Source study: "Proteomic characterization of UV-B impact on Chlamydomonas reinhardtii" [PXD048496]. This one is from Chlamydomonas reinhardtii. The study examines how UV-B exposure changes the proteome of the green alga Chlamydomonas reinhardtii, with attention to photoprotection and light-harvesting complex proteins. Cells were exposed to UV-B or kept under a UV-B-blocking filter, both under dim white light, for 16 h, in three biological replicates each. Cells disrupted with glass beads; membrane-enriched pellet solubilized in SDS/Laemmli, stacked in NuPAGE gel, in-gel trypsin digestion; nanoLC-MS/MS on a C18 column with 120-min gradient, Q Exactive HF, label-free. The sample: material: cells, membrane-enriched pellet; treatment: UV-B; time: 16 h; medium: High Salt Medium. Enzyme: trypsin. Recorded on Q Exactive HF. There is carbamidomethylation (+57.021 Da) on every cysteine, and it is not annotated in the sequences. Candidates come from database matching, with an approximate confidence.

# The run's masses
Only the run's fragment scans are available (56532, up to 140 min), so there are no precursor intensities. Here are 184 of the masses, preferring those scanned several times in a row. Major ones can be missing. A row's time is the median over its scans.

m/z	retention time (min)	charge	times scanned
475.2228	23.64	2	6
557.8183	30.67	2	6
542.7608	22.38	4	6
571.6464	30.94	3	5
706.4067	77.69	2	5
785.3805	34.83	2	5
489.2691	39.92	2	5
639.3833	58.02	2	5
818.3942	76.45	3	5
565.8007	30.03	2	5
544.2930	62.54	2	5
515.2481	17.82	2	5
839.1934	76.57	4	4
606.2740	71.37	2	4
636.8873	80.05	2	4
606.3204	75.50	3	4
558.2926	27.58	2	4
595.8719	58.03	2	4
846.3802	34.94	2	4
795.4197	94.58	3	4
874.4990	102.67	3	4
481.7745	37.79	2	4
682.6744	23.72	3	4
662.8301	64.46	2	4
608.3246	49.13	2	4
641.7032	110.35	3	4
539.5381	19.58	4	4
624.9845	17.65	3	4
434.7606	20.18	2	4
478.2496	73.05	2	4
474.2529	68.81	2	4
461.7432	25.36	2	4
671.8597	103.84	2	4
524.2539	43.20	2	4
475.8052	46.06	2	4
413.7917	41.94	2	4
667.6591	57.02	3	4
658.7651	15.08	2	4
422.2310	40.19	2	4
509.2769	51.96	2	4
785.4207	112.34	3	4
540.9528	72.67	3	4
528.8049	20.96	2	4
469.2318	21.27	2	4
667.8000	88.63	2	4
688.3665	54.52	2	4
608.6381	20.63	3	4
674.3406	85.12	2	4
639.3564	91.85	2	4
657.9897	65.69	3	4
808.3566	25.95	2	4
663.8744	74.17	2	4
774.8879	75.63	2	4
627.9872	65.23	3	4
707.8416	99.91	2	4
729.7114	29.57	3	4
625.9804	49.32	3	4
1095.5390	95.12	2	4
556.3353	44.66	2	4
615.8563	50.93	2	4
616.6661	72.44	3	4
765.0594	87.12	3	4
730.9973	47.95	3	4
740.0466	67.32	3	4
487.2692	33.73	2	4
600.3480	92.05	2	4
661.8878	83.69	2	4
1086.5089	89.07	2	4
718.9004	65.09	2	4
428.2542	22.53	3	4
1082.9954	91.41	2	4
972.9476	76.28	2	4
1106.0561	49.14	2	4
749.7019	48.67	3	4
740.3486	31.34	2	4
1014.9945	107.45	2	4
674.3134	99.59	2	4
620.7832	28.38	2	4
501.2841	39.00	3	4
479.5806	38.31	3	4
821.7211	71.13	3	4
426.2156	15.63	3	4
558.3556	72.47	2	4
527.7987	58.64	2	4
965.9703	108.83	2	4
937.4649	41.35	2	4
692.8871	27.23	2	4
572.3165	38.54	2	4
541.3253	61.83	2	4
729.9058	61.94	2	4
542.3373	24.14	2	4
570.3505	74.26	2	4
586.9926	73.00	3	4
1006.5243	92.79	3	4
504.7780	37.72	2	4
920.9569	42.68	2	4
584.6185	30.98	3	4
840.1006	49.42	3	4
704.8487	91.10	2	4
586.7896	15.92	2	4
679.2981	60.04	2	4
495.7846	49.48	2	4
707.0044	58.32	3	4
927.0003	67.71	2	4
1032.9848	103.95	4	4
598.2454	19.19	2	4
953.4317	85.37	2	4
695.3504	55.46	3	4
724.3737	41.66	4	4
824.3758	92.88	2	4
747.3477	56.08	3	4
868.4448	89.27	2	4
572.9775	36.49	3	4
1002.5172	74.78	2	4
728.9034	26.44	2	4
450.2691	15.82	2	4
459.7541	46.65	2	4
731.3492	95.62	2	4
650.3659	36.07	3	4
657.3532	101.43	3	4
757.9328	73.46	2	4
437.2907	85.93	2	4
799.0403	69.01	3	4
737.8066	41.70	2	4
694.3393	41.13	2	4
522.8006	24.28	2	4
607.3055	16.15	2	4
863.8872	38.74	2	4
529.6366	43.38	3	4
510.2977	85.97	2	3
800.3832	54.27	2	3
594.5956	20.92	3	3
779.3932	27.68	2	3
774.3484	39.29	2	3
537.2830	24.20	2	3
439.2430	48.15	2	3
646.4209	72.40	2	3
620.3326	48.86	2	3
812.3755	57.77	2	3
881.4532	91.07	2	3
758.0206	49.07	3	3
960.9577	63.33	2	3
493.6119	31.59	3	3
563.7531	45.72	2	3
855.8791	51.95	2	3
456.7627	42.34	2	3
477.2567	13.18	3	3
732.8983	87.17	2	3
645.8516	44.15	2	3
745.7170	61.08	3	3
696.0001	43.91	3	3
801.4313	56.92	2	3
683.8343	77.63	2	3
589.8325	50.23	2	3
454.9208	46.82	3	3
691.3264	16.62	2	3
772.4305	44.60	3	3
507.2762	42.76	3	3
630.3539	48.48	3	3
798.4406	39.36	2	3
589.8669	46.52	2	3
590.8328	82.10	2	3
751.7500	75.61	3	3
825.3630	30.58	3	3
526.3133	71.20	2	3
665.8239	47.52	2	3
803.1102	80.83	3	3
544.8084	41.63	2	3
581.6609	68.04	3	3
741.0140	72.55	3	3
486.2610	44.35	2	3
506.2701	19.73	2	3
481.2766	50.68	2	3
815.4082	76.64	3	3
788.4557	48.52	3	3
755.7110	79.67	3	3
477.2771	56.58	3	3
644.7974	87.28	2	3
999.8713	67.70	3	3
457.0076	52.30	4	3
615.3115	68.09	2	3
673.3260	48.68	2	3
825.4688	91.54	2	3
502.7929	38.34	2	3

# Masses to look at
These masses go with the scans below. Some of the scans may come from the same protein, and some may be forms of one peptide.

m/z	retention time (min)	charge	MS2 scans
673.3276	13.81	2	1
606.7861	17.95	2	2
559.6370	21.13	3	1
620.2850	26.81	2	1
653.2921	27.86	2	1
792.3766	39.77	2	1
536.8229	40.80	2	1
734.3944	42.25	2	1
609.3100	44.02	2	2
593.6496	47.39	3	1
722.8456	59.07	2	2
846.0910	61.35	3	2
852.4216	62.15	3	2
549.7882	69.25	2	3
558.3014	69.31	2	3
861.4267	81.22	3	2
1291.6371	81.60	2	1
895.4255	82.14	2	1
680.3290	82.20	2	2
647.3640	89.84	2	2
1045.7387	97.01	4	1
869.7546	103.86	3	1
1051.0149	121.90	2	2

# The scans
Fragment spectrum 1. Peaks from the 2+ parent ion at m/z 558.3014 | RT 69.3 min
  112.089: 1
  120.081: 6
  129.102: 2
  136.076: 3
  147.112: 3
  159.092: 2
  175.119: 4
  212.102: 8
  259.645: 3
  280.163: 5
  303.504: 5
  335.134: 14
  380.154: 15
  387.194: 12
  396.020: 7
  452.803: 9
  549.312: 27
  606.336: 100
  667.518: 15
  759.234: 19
Best candidate: QGPNLGGLFGR
Probability: 90%
Alternatives: n/a
Peaks accounted for: 120.081 = F immonium, 175.119 = y1, 212.102 = internal PN, 380.154 = b4-NH3, 549.312 = y5, 606.336 = y6

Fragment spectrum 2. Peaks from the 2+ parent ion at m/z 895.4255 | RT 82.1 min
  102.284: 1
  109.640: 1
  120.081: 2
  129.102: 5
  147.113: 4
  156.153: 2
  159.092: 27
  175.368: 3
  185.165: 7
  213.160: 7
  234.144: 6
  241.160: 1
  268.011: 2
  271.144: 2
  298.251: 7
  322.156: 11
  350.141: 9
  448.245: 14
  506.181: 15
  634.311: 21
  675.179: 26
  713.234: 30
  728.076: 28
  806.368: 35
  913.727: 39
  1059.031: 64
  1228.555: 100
Best candidate: VLWYSSTFGDWDVSK
Probability: 99%
Alternatives: n/a
Peaks accounted for: 120.081 = F immonium, 129.102 = y1-H2O, 147.113 = y1, 159.092 = W immonium, 185.165 = a2, 213.160 = b2, 234.144 = y2, 448.245 = y4, 634.311 = y5, 806.368 = y7, 1228.555 = y11

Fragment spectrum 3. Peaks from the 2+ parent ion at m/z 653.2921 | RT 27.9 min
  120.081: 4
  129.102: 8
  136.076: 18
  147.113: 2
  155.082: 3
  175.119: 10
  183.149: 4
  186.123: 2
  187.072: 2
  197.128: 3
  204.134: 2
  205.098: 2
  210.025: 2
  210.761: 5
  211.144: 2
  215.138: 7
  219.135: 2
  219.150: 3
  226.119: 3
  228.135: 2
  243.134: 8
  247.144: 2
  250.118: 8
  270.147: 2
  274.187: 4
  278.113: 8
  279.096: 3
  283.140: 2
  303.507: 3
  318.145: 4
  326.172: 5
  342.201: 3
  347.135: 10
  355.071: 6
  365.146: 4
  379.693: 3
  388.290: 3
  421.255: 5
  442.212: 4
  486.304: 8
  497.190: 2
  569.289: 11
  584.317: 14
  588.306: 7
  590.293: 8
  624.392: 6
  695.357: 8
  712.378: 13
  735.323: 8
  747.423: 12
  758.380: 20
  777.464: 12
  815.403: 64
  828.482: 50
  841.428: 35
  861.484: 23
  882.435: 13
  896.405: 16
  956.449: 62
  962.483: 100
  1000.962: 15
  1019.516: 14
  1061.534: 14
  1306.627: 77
Best candidate: ADYDEQYFVR
Probability: 99%
Alternatives: n/a
Peaks accounted for: 120.081 = F immonium, 136.076 = Y immonium, 175.119 = y1, 187.072 = b2, 274.187 = y2, 421.255 = y3, 584.317 = y4, 695.357 = y5-NH3, 712.378 = y5, 841.428 = y6, 956.449 = y7

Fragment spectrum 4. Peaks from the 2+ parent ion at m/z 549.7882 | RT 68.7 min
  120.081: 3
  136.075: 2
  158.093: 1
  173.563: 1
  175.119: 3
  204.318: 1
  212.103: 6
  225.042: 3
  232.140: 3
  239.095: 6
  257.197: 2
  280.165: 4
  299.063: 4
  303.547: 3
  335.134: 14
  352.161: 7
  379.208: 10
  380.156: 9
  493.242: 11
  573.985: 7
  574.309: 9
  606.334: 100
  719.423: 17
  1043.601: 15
Best candidate: [Gln->pyro-Glu]-QGPNLGGLFGR
Probability: 99%
Alternatives: n/a
Peaks accounted for: 120.081 = F immonium, 158.093 = y1-NH3, 175.119 = y1, 212.103 = internal PN, 232.140 = y2, 352.161 = a4, 379.208 = y3, 380.156 = b4, 493.242 = b5, 606.334 = y6, 719.423 = y7

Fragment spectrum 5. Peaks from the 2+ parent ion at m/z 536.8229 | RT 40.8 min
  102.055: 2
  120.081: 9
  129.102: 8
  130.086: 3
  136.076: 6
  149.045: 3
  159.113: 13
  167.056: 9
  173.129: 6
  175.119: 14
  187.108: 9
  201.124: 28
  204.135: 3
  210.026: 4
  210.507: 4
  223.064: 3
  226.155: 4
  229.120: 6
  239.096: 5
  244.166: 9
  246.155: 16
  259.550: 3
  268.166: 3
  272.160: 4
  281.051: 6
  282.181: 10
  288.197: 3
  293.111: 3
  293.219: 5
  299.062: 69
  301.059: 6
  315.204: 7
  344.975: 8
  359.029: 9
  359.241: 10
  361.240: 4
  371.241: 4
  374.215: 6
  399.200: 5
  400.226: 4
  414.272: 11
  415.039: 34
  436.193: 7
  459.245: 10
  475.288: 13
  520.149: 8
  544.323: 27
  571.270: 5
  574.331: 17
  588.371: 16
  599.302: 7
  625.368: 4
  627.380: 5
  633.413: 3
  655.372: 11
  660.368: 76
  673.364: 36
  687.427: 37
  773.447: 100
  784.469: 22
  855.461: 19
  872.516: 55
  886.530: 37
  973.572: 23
Best candidate: VTVLSVDLAR
Probability: 99%
Alternatives: n/a
Peaks accounted for: 173.129 = a2, 175.119 = y1, 201.124 = b2, 246.155 = y2, 282.181 = b3-H2O, 359.241 = y3, 660.368 = y6, 773.447 = y7, 872.516 = y8, 973.572 = y9

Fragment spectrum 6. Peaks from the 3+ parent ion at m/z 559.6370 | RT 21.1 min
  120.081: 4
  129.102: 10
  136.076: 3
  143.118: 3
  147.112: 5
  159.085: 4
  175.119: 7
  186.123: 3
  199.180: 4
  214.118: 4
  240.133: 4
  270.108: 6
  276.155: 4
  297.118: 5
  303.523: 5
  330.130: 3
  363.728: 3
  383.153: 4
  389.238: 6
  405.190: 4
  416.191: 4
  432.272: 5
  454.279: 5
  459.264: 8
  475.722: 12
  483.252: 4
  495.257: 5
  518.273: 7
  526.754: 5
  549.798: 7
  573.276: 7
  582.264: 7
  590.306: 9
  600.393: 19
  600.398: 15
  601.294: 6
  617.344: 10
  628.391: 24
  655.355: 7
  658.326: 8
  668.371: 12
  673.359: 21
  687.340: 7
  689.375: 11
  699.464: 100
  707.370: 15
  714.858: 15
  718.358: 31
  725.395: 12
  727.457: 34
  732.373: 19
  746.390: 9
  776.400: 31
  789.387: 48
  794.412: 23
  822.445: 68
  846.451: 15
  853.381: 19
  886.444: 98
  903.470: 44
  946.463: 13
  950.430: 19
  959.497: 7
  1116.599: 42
Best candidate: FRKPVVPGDVLM[Oxidation]M[Oxidation]R
Probability: 90%
Alternatives: n/a
Peaks accounted for: 120.081 = F immonium, 175.119 = y1, 405.190 = y3-CH4SO, 432.272 = b3, 475.722 = y8++, 518.273 = y4-CH4SO, 582.264 = y4, 600.393 = a5, 617.344 = y5-CH4SO, 628.391 = b5, 699.464 = a6, 727.457 = b6, 789.387 = y7-CH4SO, 853.381 = y7, 886.444 = y8-CH4SO, 950.430 = y8

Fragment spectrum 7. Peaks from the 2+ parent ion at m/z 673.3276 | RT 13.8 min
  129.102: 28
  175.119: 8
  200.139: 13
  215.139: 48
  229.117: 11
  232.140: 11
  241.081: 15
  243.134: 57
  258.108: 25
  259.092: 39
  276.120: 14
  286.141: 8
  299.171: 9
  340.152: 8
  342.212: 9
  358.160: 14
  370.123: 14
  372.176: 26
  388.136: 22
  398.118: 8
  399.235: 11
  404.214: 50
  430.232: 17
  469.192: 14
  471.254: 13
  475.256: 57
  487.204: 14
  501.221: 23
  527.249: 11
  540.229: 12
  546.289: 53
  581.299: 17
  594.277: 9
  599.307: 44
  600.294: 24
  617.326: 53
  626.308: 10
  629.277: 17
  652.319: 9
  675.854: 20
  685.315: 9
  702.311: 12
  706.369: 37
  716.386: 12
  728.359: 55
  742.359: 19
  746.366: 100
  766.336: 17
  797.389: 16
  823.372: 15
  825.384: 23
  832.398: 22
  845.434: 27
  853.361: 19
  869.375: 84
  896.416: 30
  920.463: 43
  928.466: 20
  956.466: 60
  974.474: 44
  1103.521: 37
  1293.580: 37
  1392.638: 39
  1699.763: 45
Best candidate: LEEEVEAAAKQE
Probability: 99%
Alternatives: n/a
Peaks accounted for: 200.139 = internal AK, 215.139 = a2, 229.117 = internal EV, 243.134 = b2, 258.108 = y2-H2O, 259.092 = y2-NH3, 276.120 = y2, 340.152 = internal EEV-H2O, 342.212 = internal AAAK, 358.160 = internal EEV, 370.123 = internal EEE-H2O, 372.176 = b3, 388.136 = internal EEE, 399.235 = internal AAKQ, 404.214 = y3, 475.256 = y4, 487.204 = internal EEEV, 501.221 = b4, 527.249 = b10-NH3++, 546.289 = y5, 599.307 = y6-H2O, 600.294 = b5, 617.326 = y6, 728.359 = y7-H2O, 746.366 = y7, 845.434 = y8, 956.466 = y9-H2O, 974.474 = y9, 1103.521 = y10

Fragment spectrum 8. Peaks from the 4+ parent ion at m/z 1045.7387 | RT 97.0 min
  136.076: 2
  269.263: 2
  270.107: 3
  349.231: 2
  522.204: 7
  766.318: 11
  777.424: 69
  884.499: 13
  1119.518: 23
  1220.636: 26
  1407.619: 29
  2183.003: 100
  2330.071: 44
Best candidate: WLGPYSENATPAYLTGEFPGDYGWDTAGLSADPETFKR
Probability: 60%
Alternatives: n/a
Peaks accounted for: 136.076 = Y immonium, 270.107 = internal PGD, 777.424 = y6, 1119.518 = b10, 1220.636 = y11, 2183.003 = y20, 2330.071 = y21

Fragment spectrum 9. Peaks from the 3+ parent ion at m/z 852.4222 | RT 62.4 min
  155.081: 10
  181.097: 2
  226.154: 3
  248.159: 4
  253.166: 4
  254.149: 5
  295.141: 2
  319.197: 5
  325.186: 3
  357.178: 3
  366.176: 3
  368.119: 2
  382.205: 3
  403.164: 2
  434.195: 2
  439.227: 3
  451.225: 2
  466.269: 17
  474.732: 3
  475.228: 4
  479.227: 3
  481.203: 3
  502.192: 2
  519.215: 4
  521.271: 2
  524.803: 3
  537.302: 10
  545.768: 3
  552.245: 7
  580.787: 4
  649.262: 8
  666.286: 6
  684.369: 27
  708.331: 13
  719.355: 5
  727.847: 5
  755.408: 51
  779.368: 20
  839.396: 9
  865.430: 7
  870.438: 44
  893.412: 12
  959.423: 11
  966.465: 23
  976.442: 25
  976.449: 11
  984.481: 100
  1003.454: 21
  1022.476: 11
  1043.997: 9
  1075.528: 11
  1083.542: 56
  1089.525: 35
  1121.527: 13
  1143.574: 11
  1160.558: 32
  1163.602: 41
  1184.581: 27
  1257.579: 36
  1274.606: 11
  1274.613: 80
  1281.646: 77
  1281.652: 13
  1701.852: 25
Best candidate: GPVQNLDDHLANPTVNN[Deamidated]AFAFATK
Probability: 98%
Alternatives: n/a
Peaks accounted for: 155.081 = b2, 226.154 = a3, 248.159 = y2, 254.149 = b3, 319.197 = y3, 325.186 = internal PVQ, 366.176 = internal DHL, 368.119 = internal DDH, 382.205 = b4, 439.227 = internal PVQN, 466.269 = y4, 479.227 = b5-NH3, 481.203 = internal LDDH, 537.302 = y5, 580.787 = b11++, 684.369 = y6, 727.847 = b14-H2O++, 755.408 = y7, 839.396 = b8, 870.438 = y8, 959.423 = b9-NH3, 966.465 = y9-H2O, 976.449 = b9, 984.481 = y9, 1083.542 = y10, 1089.525 = b10, 1160.558 = b11, 1184.581 = y11, 1257.579 = b12-NH3, 1274.613 = b12, 1281.646 = y12

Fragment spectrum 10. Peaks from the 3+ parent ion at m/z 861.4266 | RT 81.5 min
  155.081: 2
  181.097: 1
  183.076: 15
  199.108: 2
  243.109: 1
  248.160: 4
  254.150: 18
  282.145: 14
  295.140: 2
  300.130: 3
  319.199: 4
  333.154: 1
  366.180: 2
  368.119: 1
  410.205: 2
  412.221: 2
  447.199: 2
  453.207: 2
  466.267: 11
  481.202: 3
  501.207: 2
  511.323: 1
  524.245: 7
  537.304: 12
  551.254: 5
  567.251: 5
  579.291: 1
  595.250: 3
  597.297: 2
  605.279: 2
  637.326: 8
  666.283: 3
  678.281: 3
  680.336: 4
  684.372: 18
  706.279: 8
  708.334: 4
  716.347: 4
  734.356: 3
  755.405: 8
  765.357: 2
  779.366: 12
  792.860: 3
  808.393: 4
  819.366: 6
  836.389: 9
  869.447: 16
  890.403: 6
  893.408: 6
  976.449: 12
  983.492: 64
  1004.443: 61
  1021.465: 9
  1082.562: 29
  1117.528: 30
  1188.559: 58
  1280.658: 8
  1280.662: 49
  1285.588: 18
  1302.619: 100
Against scan 9, this peptide measures about 27.01 Da heavier. Shared peaks include scan 9's y2, y3, y4, y5, y6 and y7.
Best candidate: [Formyl]-GPVQNLDDHLANPTVNNAFAFATK
Probability: 85%
Alternatives: n/a
Peaks accounted for: 155.081 = a2, 181.097 = internal PT-H2O, 183.076 = b2, 199.108 = internal PT, 243.109 = internal QN, 248.160 = y2, 254.150 = a3, 282.145 = b3, 300.130 = internal NNA, 319.199 = y3, 333.154 = internal NAF, 366.180 = internal DHL, 368.119 = internal DDH, 410.205 = b4, 412.221 = internal NPTV, 447.199 = internal NNAF, 466.267 = y4, 481.202 = internal LDDH, 524.245 = b5, 537.304 = y5, 597.297 = internal PTVNNA, 637.326 = b6, 684.372 = y6, 734.356 = b7-H2O, 755.405 = y7, 869.447 = y8, 976.449 = a9, 983.492 = y9, 1004.443 = b9, 1082.562 = y10, 1117.528 = b10, 1188.559 = b11, 1280.662 = y12, 1285.588 = b12-NH3, 1302.619 = b12

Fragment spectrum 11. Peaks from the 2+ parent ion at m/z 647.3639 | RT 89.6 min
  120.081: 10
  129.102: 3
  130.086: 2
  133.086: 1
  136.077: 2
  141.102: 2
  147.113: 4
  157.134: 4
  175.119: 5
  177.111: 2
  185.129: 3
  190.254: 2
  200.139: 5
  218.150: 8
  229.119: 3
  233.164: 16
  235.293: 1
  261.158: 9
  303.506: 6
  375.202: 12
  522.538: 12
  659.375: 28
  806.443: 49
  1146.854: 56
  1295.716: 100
Best candidate: FLNLFGGVLDAK
Probability: 99%
Alternatives: n/a
Peaks accounted for: 120.081 = F immonium, 129.102 = y1-H2O, 130.086 = y1-NH3, 147.113 = y1, 200.139 = y2-H2O, 218.150 = y2, 233.164 = a2, 261.158 = b2, 375.202 = b3, 659.375 = y7, 806.443 = y8

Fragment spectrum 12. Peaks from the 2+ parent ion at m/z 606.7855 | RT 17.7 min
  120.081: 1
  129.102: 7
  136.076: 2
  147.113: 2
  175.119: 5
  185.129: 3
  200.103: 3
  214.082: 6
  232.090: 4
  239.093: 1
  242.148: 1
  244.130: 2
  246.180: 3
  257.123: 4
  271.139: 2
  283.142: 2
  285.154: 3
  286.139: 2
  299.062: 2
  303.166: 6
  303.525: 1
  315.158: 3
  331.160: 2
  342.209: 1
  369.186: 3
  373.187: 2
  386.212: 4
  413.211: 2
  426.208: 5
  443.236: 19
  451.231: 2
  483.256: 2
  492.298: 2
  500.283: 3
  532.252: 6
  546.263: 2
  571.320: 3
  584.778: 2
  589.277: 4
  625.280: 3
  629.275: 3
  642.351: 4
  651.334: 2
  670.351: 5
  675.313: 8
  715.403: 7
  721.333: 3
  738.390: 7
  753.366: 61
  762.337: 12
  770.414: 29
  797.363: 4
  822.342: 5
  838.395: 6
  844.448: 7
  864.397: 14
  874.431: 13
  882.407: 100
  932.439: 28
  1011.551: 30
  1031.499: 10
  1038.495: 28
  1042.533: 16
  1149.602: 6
Best candidate: SSGVEFYGPNR
Probability: 99%
Alternatives: n/a
Peaks accounted for: 120.081 = F immonium, 136.076 = Y immonium, 175.119 = y1, 214.082 = b3-H2O, 232.090 = b3, 244.130 = internal SGV, 286.139 = internal GVE, 303.166 = a4, 331.160 = b4, 369.186 = y3-NH3, 386.212 = y3, 426.208 = y4-NH3, 443.236 = y4, 589.277 = y5-NH3, 753.366 = y6, 864.397 = y7-H2O, 882.407 = y7, 1038.495 = y9
Looks chimeric with: AGAAVENAEIIR, 2+, precursor 607.33. Ions: 200.103 = b3, 271.139 = b4, 715.403 = y6, 844.448 = y7

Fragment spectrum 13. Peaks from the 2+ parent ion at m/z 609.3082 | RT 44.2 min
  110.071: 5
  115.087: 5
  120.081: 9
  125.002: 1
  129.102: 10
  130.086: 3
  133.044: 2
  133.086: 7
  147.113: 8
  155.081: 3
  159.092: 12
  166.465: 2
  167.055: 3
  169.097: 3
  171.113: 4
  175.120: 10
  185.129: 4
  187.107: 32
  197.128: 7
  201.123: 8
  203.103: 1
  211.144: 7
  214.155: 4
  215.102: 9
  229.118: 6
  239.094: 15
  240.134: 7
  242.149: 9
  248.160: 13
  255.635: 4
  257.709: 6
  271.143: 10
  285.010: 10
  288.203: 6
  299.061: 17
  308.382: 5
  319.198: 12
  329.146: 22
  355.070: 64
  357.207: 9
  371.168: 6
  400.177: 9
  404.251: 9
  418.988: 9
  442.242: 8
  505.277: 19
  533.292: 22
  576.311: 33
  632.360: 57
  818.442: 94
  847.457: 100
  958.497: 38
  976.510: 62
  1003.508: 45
Best candidate: DVNAWVEGVTK
Probability: 90%
Alternatives: n/a
Peaks accounted for: 129.102 = y1-H2O, 130.086 = y1-NH3, 147.113 = y1, 159.092 = W immonium, 187.107 = a2, 215.102 = b2, 248.160 = y2, 329.146 = b3, 400.177 = b4, 404.251 = y4, 533.292 = y5, 632.360 = y6, 818.442 = y7, 1003.508 = y9

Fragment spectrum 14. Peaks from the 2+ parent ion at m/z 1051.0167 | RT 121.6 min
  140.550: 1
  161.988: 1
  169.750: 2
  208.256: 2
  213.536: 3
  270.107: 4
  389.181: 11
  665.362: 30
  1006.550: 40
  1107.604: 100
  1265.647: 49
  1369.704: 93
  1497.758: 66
Best candidate: STPDGFQNFTELVTEFIR
Probability: 60%
Alternatives: n/a
Peaks accounted for: 270.107 = internal PDG, 665.362 = y5, 1006.550 = y8, 1107.604 = y9

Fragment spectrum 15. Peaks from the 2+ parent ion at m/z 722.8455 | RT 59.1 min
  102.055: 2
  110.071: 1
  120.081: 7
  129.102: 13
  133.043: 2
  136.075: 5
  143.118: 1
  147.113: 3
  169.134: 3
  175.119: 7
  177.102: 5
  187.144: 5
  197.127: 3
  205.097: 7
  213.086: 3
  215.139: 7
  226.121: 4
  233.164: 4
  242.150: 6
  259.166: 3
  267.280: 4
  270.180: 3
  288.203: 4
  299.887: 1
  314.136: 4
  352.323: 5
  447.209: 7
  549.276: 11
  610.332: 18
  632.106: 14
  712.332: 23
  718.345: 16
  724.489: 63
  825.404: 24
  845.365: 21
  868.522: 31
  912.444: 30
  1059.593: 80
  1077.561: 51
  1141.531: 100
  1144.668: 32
Best candidate: GFVDNSIYSWTR
Probability: 98%
Alternatives: n/a
Peaks accounted for: 120.081 = F immonium, 136.075 = Y immonium, 175.119 = y1, 177.102 = a2, 205.097 = b2, 549.276 = y4, 712.332 = y5, 912.444 = y7, 1141.531 = y9

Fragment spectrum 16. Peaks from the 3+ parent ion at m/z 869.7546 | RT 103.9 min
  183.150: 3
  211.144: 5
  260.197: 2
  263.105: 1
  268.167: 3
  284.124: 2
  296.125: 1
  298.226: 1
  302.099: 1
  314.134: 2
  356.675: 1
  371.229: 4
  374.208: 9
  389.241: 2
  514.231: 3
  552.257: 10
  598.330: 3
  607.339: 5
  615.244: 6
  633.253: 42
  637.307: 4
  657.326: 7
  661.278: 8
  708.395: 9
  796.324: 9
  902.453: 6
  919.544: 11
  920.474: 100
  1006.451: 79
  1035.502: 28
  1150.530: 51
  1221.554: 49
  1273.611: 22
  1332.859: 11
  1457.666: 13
Best candidate: PLYPGESFDPLGLADDPDTFAELK
Probability: 99%
Alternatives: n/a
Peaks accounted for: 183.150 = a2, 211.144 = b2, 260.197 = y2, 263.105 = internal FD, 268.167 = internal PLG, 284.124 = internal PGE, 296.125 = internal PDT-H2O, 302.099 = internal ADD, 314.134 = internal PDT, 371.229 = y3-H2O, 374.208 = b3, 389.241 = y3, 607.339 = y5, 633.253 = internal PGESFD, 657.326 = b6, 708.395 = y6, 920.474 = y8, 1006.451 = b9, 1035.502 = y9, 1150.530 = y10, 1221.554 = y11, 1273.611 = b12

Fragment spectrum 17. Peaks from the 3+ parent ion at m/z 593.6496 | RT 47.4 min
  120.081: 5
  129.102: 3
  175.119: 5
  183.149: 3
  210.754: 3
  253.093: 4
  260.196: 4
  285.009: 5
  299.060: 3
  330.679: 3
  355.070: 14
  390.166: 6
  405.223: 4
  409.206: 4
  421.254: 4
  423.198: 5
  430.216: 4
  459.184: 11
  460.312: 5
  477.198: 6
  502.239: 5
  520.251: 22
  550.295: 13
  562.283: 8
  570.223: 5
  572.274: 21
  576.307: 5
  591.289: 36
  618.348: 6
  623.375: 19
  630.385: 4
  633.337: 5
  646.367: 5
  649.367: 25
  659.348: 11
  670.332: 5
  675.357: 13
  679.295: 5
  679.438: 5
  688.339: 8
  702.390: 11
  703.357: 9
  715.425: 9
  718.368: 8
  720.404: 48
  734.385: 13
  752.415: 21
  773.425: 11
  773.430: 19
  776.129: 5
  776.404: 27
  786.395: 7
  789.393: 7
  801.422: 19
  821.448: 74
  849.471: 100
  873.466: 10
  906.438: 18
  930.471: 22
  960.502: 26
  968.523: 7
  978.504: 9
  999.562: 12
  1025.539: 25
Best candidate: APGLHDPIEPEYSILK
Probability: 99%
Alternatives: n/a
Peaks accounted for: 129.102 = y1-H2O, 260.196 = y2, 390.166 = internal PEY, 405.223 = internal PGLH, 423.198 = internal GLHD, 460.312 = y4, 477.198 = internal PEYS, 520.251 = internal PGLHD, 591.289 = b6, 623.375 = y5, 670.332 = b7-H2O, 688.339 = b7, 752.415 = y6, 773.430 = a8, 801.422 = b8, 849.471 = y7, 930.471 = b9, 960.502 = y8-H2O, 978.504 = y8

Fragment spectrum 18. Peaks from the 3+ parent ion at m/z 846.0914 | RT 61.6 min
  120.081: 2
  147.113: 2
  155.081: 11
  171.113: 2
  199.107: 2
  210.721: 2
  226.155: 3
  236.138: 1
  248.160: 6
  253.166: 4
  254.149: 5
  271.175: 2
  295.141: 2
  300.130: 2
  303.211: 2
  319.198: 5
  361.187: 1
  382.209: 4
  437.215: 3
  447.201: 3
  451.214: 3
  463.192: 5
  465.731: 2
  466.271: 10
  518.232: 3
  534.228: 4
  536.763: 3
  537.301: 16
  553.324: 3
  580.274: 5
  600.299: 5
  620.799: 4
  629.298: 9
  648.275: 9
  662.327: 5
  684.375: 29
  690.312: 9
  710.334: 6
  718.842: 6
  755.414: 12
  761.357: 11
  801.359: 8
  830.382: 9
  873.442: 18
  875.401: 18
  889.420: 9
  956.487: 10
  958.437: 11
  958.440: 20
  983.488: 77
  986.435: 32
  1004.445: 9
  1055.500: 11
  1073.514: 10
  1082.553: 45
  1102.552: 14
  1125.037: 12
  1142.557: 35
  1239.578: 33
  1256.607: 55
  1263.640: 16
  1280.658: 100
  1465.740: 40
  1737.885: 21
Best candidate: GPVQNLDD[Dehydrated]HLANPTVNNAFAFATK
Probability: 45%
Alternatives: GPVQNLD[Dehydrated]DHLANPTVNNAFAFATK [45%]
Too few site-determining ions to place the modification firmly.
Fragments explained for the leading candidate: 120.081 = F immonium, 147.113 = y1, 155.081 = b2, 171.113 = internal PT-CO, 199.107 = internal PT, 226.155 = a3, 236.138 = b3-H2O, 248.160 = y2, 254.149 = b3, 300.130 = internal NNA, 319.198 = y3, 382.209 = b4, 437.215 = internal AFAF, 447.201 = internal NNAF, 463.192 = internal LDD[Dehydrated]H, 466.271 = y4, 537.301 = y5, 684.375 = y6, 718.842 = b14-H2O++, 755.414 = y7, 958.437 = b9, 983.488 = y9, 1082.553 = y10, 1142.557 = b11, 1239.578 = b12-NH3, 1256.607 = b12, 1263.640 = y12-NH3, 1280.658 = y12, 1465.740 = y14

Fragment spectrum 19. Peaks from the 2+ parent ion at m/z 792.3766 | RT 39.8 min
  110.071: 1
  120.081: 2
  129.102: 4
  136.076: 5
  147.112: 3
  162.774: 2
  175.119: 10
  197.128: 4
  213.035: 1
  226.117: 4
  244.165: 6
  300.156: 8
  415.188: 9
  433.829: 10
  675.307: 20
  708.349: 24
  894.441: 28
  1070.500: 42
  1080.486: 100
Best candidate: [Formyl]-SLADVPPGDICAGQR
Probability: 40%
Alternatives: n/a
Peaks accounted for: 175.119 = y1, 300.156 = b3, 415.188 = b4, 708.349 = b7, 1070.500 = y10

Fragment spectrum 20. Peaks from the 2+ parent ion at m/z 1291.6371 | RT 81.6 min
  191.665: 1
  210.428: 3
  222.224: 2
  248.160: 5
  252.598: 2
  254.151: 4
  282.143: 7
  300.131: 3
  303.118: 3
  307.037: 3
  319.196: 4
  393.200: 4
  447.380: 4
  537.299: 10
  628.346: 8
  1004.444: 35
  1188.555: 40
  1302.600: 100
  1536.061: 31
Best candidate: [Formyl]-GPVQNLDDHLANPTVNNAFAFATK
Probability: 35%
Alternatives: n/a
Peaks accounted for: 248.160 = y2, 254.151 = a3, 282.143 = b3, 300.131 = internal NNA, 319.196 = y3, 537.299 = y5, 1004.444 = b9, 1188.555 = b11, 1302.600 = b12

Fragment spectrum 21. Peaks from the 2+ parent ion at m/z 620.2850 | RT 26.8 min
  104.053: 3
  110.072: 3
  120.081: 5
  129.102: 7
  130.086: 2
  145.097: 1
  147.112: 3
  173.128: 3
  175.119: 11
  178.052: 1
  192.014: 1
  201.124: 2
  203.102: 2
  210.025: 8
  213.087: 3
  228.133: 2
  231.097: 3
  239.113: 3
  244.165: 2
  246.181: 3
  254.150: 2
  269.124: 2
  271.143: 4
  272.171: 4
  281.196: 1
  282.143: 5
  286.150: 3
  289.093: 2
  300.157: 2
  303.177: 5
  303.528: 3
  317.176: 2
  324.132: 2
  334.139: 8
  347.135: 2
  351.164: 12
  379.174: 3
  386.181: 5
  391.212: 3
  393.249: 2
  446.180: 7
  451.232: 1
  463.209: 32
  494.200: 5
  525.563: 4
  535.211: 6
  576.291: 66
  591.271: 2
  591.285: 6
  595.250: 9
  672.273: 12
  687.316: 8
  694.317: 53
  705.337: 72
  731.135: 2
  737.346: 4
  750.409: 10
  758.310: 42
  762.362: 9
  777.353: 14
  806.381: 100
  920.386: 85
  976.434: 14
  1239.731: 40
Best candidate: [Gln->pyro-Glu]-QAVSIYTDM[Oxidation]GR
Probability: 90%
Alternatives: n/a
Peaks accounted for: 104.053 = M immonium, 175.119 = y1, 254.150 = a3, 282.143 = b3, 351.164 = b4-H2O, 379.174 = y3, 494.200 = y4, 595.250 = y5, 694.317 = y6-CH4SO, 758.310 = y6

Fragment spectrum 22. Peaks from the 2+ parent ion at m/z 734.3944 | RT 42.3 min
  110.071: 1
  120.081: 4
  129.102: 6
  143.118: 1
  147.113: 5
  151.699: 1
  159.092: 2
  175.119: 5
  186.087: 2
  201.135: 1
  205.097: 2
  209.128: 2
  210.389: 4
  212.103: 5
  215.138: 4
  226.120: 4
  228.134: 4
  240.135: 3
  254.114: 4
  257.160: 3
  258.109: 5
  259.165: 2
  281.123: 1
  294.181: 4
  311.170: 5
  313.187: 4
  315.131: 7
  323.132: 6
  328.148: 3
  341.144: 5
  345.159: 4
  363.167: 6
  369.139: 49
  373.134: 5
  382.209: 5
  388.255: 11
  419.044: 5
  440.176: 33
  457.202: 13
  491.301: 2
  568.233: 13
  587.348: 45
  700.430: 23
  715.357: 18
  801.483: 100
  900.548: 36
Best candidate: [Gln->pyro-Glu]-QAADAQVTIAQLQK
Probability: 99%
Alternatives: n/a
Peaks accounted for: 129.102 = y1-H2O, 147.113 = y1, 215.138 = internal TI, 226.120 = a3, 228.134 = internal QV, 254.114 = b3, 257.160 = y2-H2O, 258.109 = internal AAD, 313.187 = internal IAQ, 315.131 = internal DAQ, 341.144 = a4, 369.139 = b4, 388.255 = y3, 440.176 = b5, 568.233 = b6, 587.348 = y5, 700.430 = y6, 801.483 = y7, 900.548 = y8

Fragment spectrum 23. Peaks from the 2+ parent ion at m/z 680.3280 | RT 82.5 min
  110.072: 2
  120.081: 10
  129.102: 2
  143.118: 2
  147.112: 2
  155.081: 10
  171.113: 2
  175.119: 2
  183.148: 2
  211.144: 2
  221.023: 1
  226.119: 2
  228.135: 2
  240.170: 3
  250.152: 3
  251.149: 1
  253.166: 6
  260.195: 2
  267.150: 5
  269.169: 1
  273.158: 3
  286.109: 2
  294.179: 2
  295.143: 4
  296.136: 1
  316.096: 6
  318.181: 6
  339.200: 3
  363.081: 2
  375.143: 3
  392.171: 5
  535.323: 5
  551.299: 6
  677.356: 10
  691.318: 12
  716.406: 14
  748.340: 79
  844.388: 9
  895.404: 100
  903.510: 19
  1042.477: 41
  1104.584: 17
Best candidate: GLFFFGGIEGCR
Probability: 99%
Alternatives: n/a
Peaks accounted for: 120.081 = F immonium, 143.118 = a2, 171.113 = b2, 175.119 = y1, 228.135 = internal GGI, 267.150 = internal FF-CO, 295.143 = internal FF, 318.181 = b3, 375.143 = y3-NH3, 392.171 = y3, 691.318 = y6, 748.340 = y7, 895.404 = y8, 1042.477 = y9

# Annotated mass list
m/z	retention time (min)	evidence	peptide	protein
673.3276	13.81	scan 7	LEEEVEAAAKQE	Uncharacterized protein (A8J5D4)
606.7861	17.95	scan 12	SSGVEFYGPNR	cabII-1
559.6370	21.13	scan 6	FRKPVVPGDVLM[Oxidation]M[Oxidation]R	3-hydroxyacyl-[acyl-carrier-protein] dehydratase (A0A2K3DYV4)
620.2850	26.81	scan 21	[Gln->pyro-Glu]-QAVSIYTDM[Oxidation]GR	Uncharacterized protein (A8I1Y7)
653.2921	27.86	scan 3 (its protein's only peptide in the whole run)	ADYDEQYFVR	Uncharacterized protein (A8JFN5) (rests on one peptide)
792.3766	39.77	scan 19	[Formyl]-SLADVPPGDICAGQR (only a guess)	LciC, if the peptide is right
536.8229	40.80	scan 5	VTVLSVDLAR	Uncharacterized protein (A0A2K3DGA3)
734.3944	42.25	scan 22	[Gln->pyro-Glu]-QAADAQVTIAQLQK	Uncharacterized protein (A8IR98)
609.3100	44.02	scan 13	DVNAWVEGVTK	Serpin domain-containing protein (A0A2K3CV60)
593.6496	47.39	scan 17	APGLHDPIEPEYSILK	LciC
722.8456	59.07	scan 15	GFVDNSIYSWTR	Uncharacterized protein (A8J5D4)
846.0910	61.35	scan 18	GPVQNLDD[Dehydrated]HLANPTVNNAFAFATK (site uncertain)	cabII-1
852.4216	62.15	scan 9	GPVQNLDDHLANPTVNN[Deamidated]AFAFATK	cabII-1
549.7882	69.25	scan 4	[Gln->pyro-Glu]-QGPNLGGLFGR	CYC1
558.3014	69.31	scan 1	QGPNLGGLFGR	CYC1
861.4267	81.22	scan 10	[Formyl]-GPVQNLDDHLANPTVNNAFAFATK	cabII-1
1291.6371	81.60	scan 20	[Formyl]-GPVQNLDDHLANPTVNNAFAFATK (only a guess)	cabII-1, if the peptide is right
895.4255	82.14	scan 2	VLWYSSTFGDWDVSK	Uncharacterized protein (A8HYQ6)
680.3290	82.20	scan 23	GLFFFGGIEGCR	3-hydroxyacyl-[acyl-carrier-protein] dehydratase (A0A2K3DYV4)
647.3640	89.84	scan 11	FLNLFGGVLDAK	NAD(P)-binding domain-containing protein (A0A2K3D7X2)
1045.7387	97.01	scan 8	WLGPYSENATPAYLTGEFPGDYGWDTAGLSADPETFKR (uncertain)	cabII-1, if the peptide is right
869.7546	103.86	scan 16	PLYPGESFDPLGLADDPDTFAELK	cabII-1
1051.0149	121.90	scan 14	STPDGFQNFTELVTEFIR (uncertain)	atpI, if the peptide is right

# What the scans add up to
- Scans 6 and 23: 2 peptides of 3-hydroxyacyl-[acyl-carrier-protein] dehydratase (CHLRE_03g208050v5, A0A2K3DYV4). These scans cover residues 135-160 of its 198 residues.
- Scans 7 and 15: 2 peptides of Uncharacterized protein (CHLRE_12g527550v5, A8J5D4). These scans cover residues 76-87 and 113-124 of its 124 residues.
- Scans 9, 10, 12, 16 and 18: 3 peptides of Chlorophyll a-b binding protein of LHCII type I, chloroplastic (cabII-1, P14273). These scans cover residues 31-41, 175-198 and 225-248 of its 253 residues. Scans 8 and 20 may belong here too.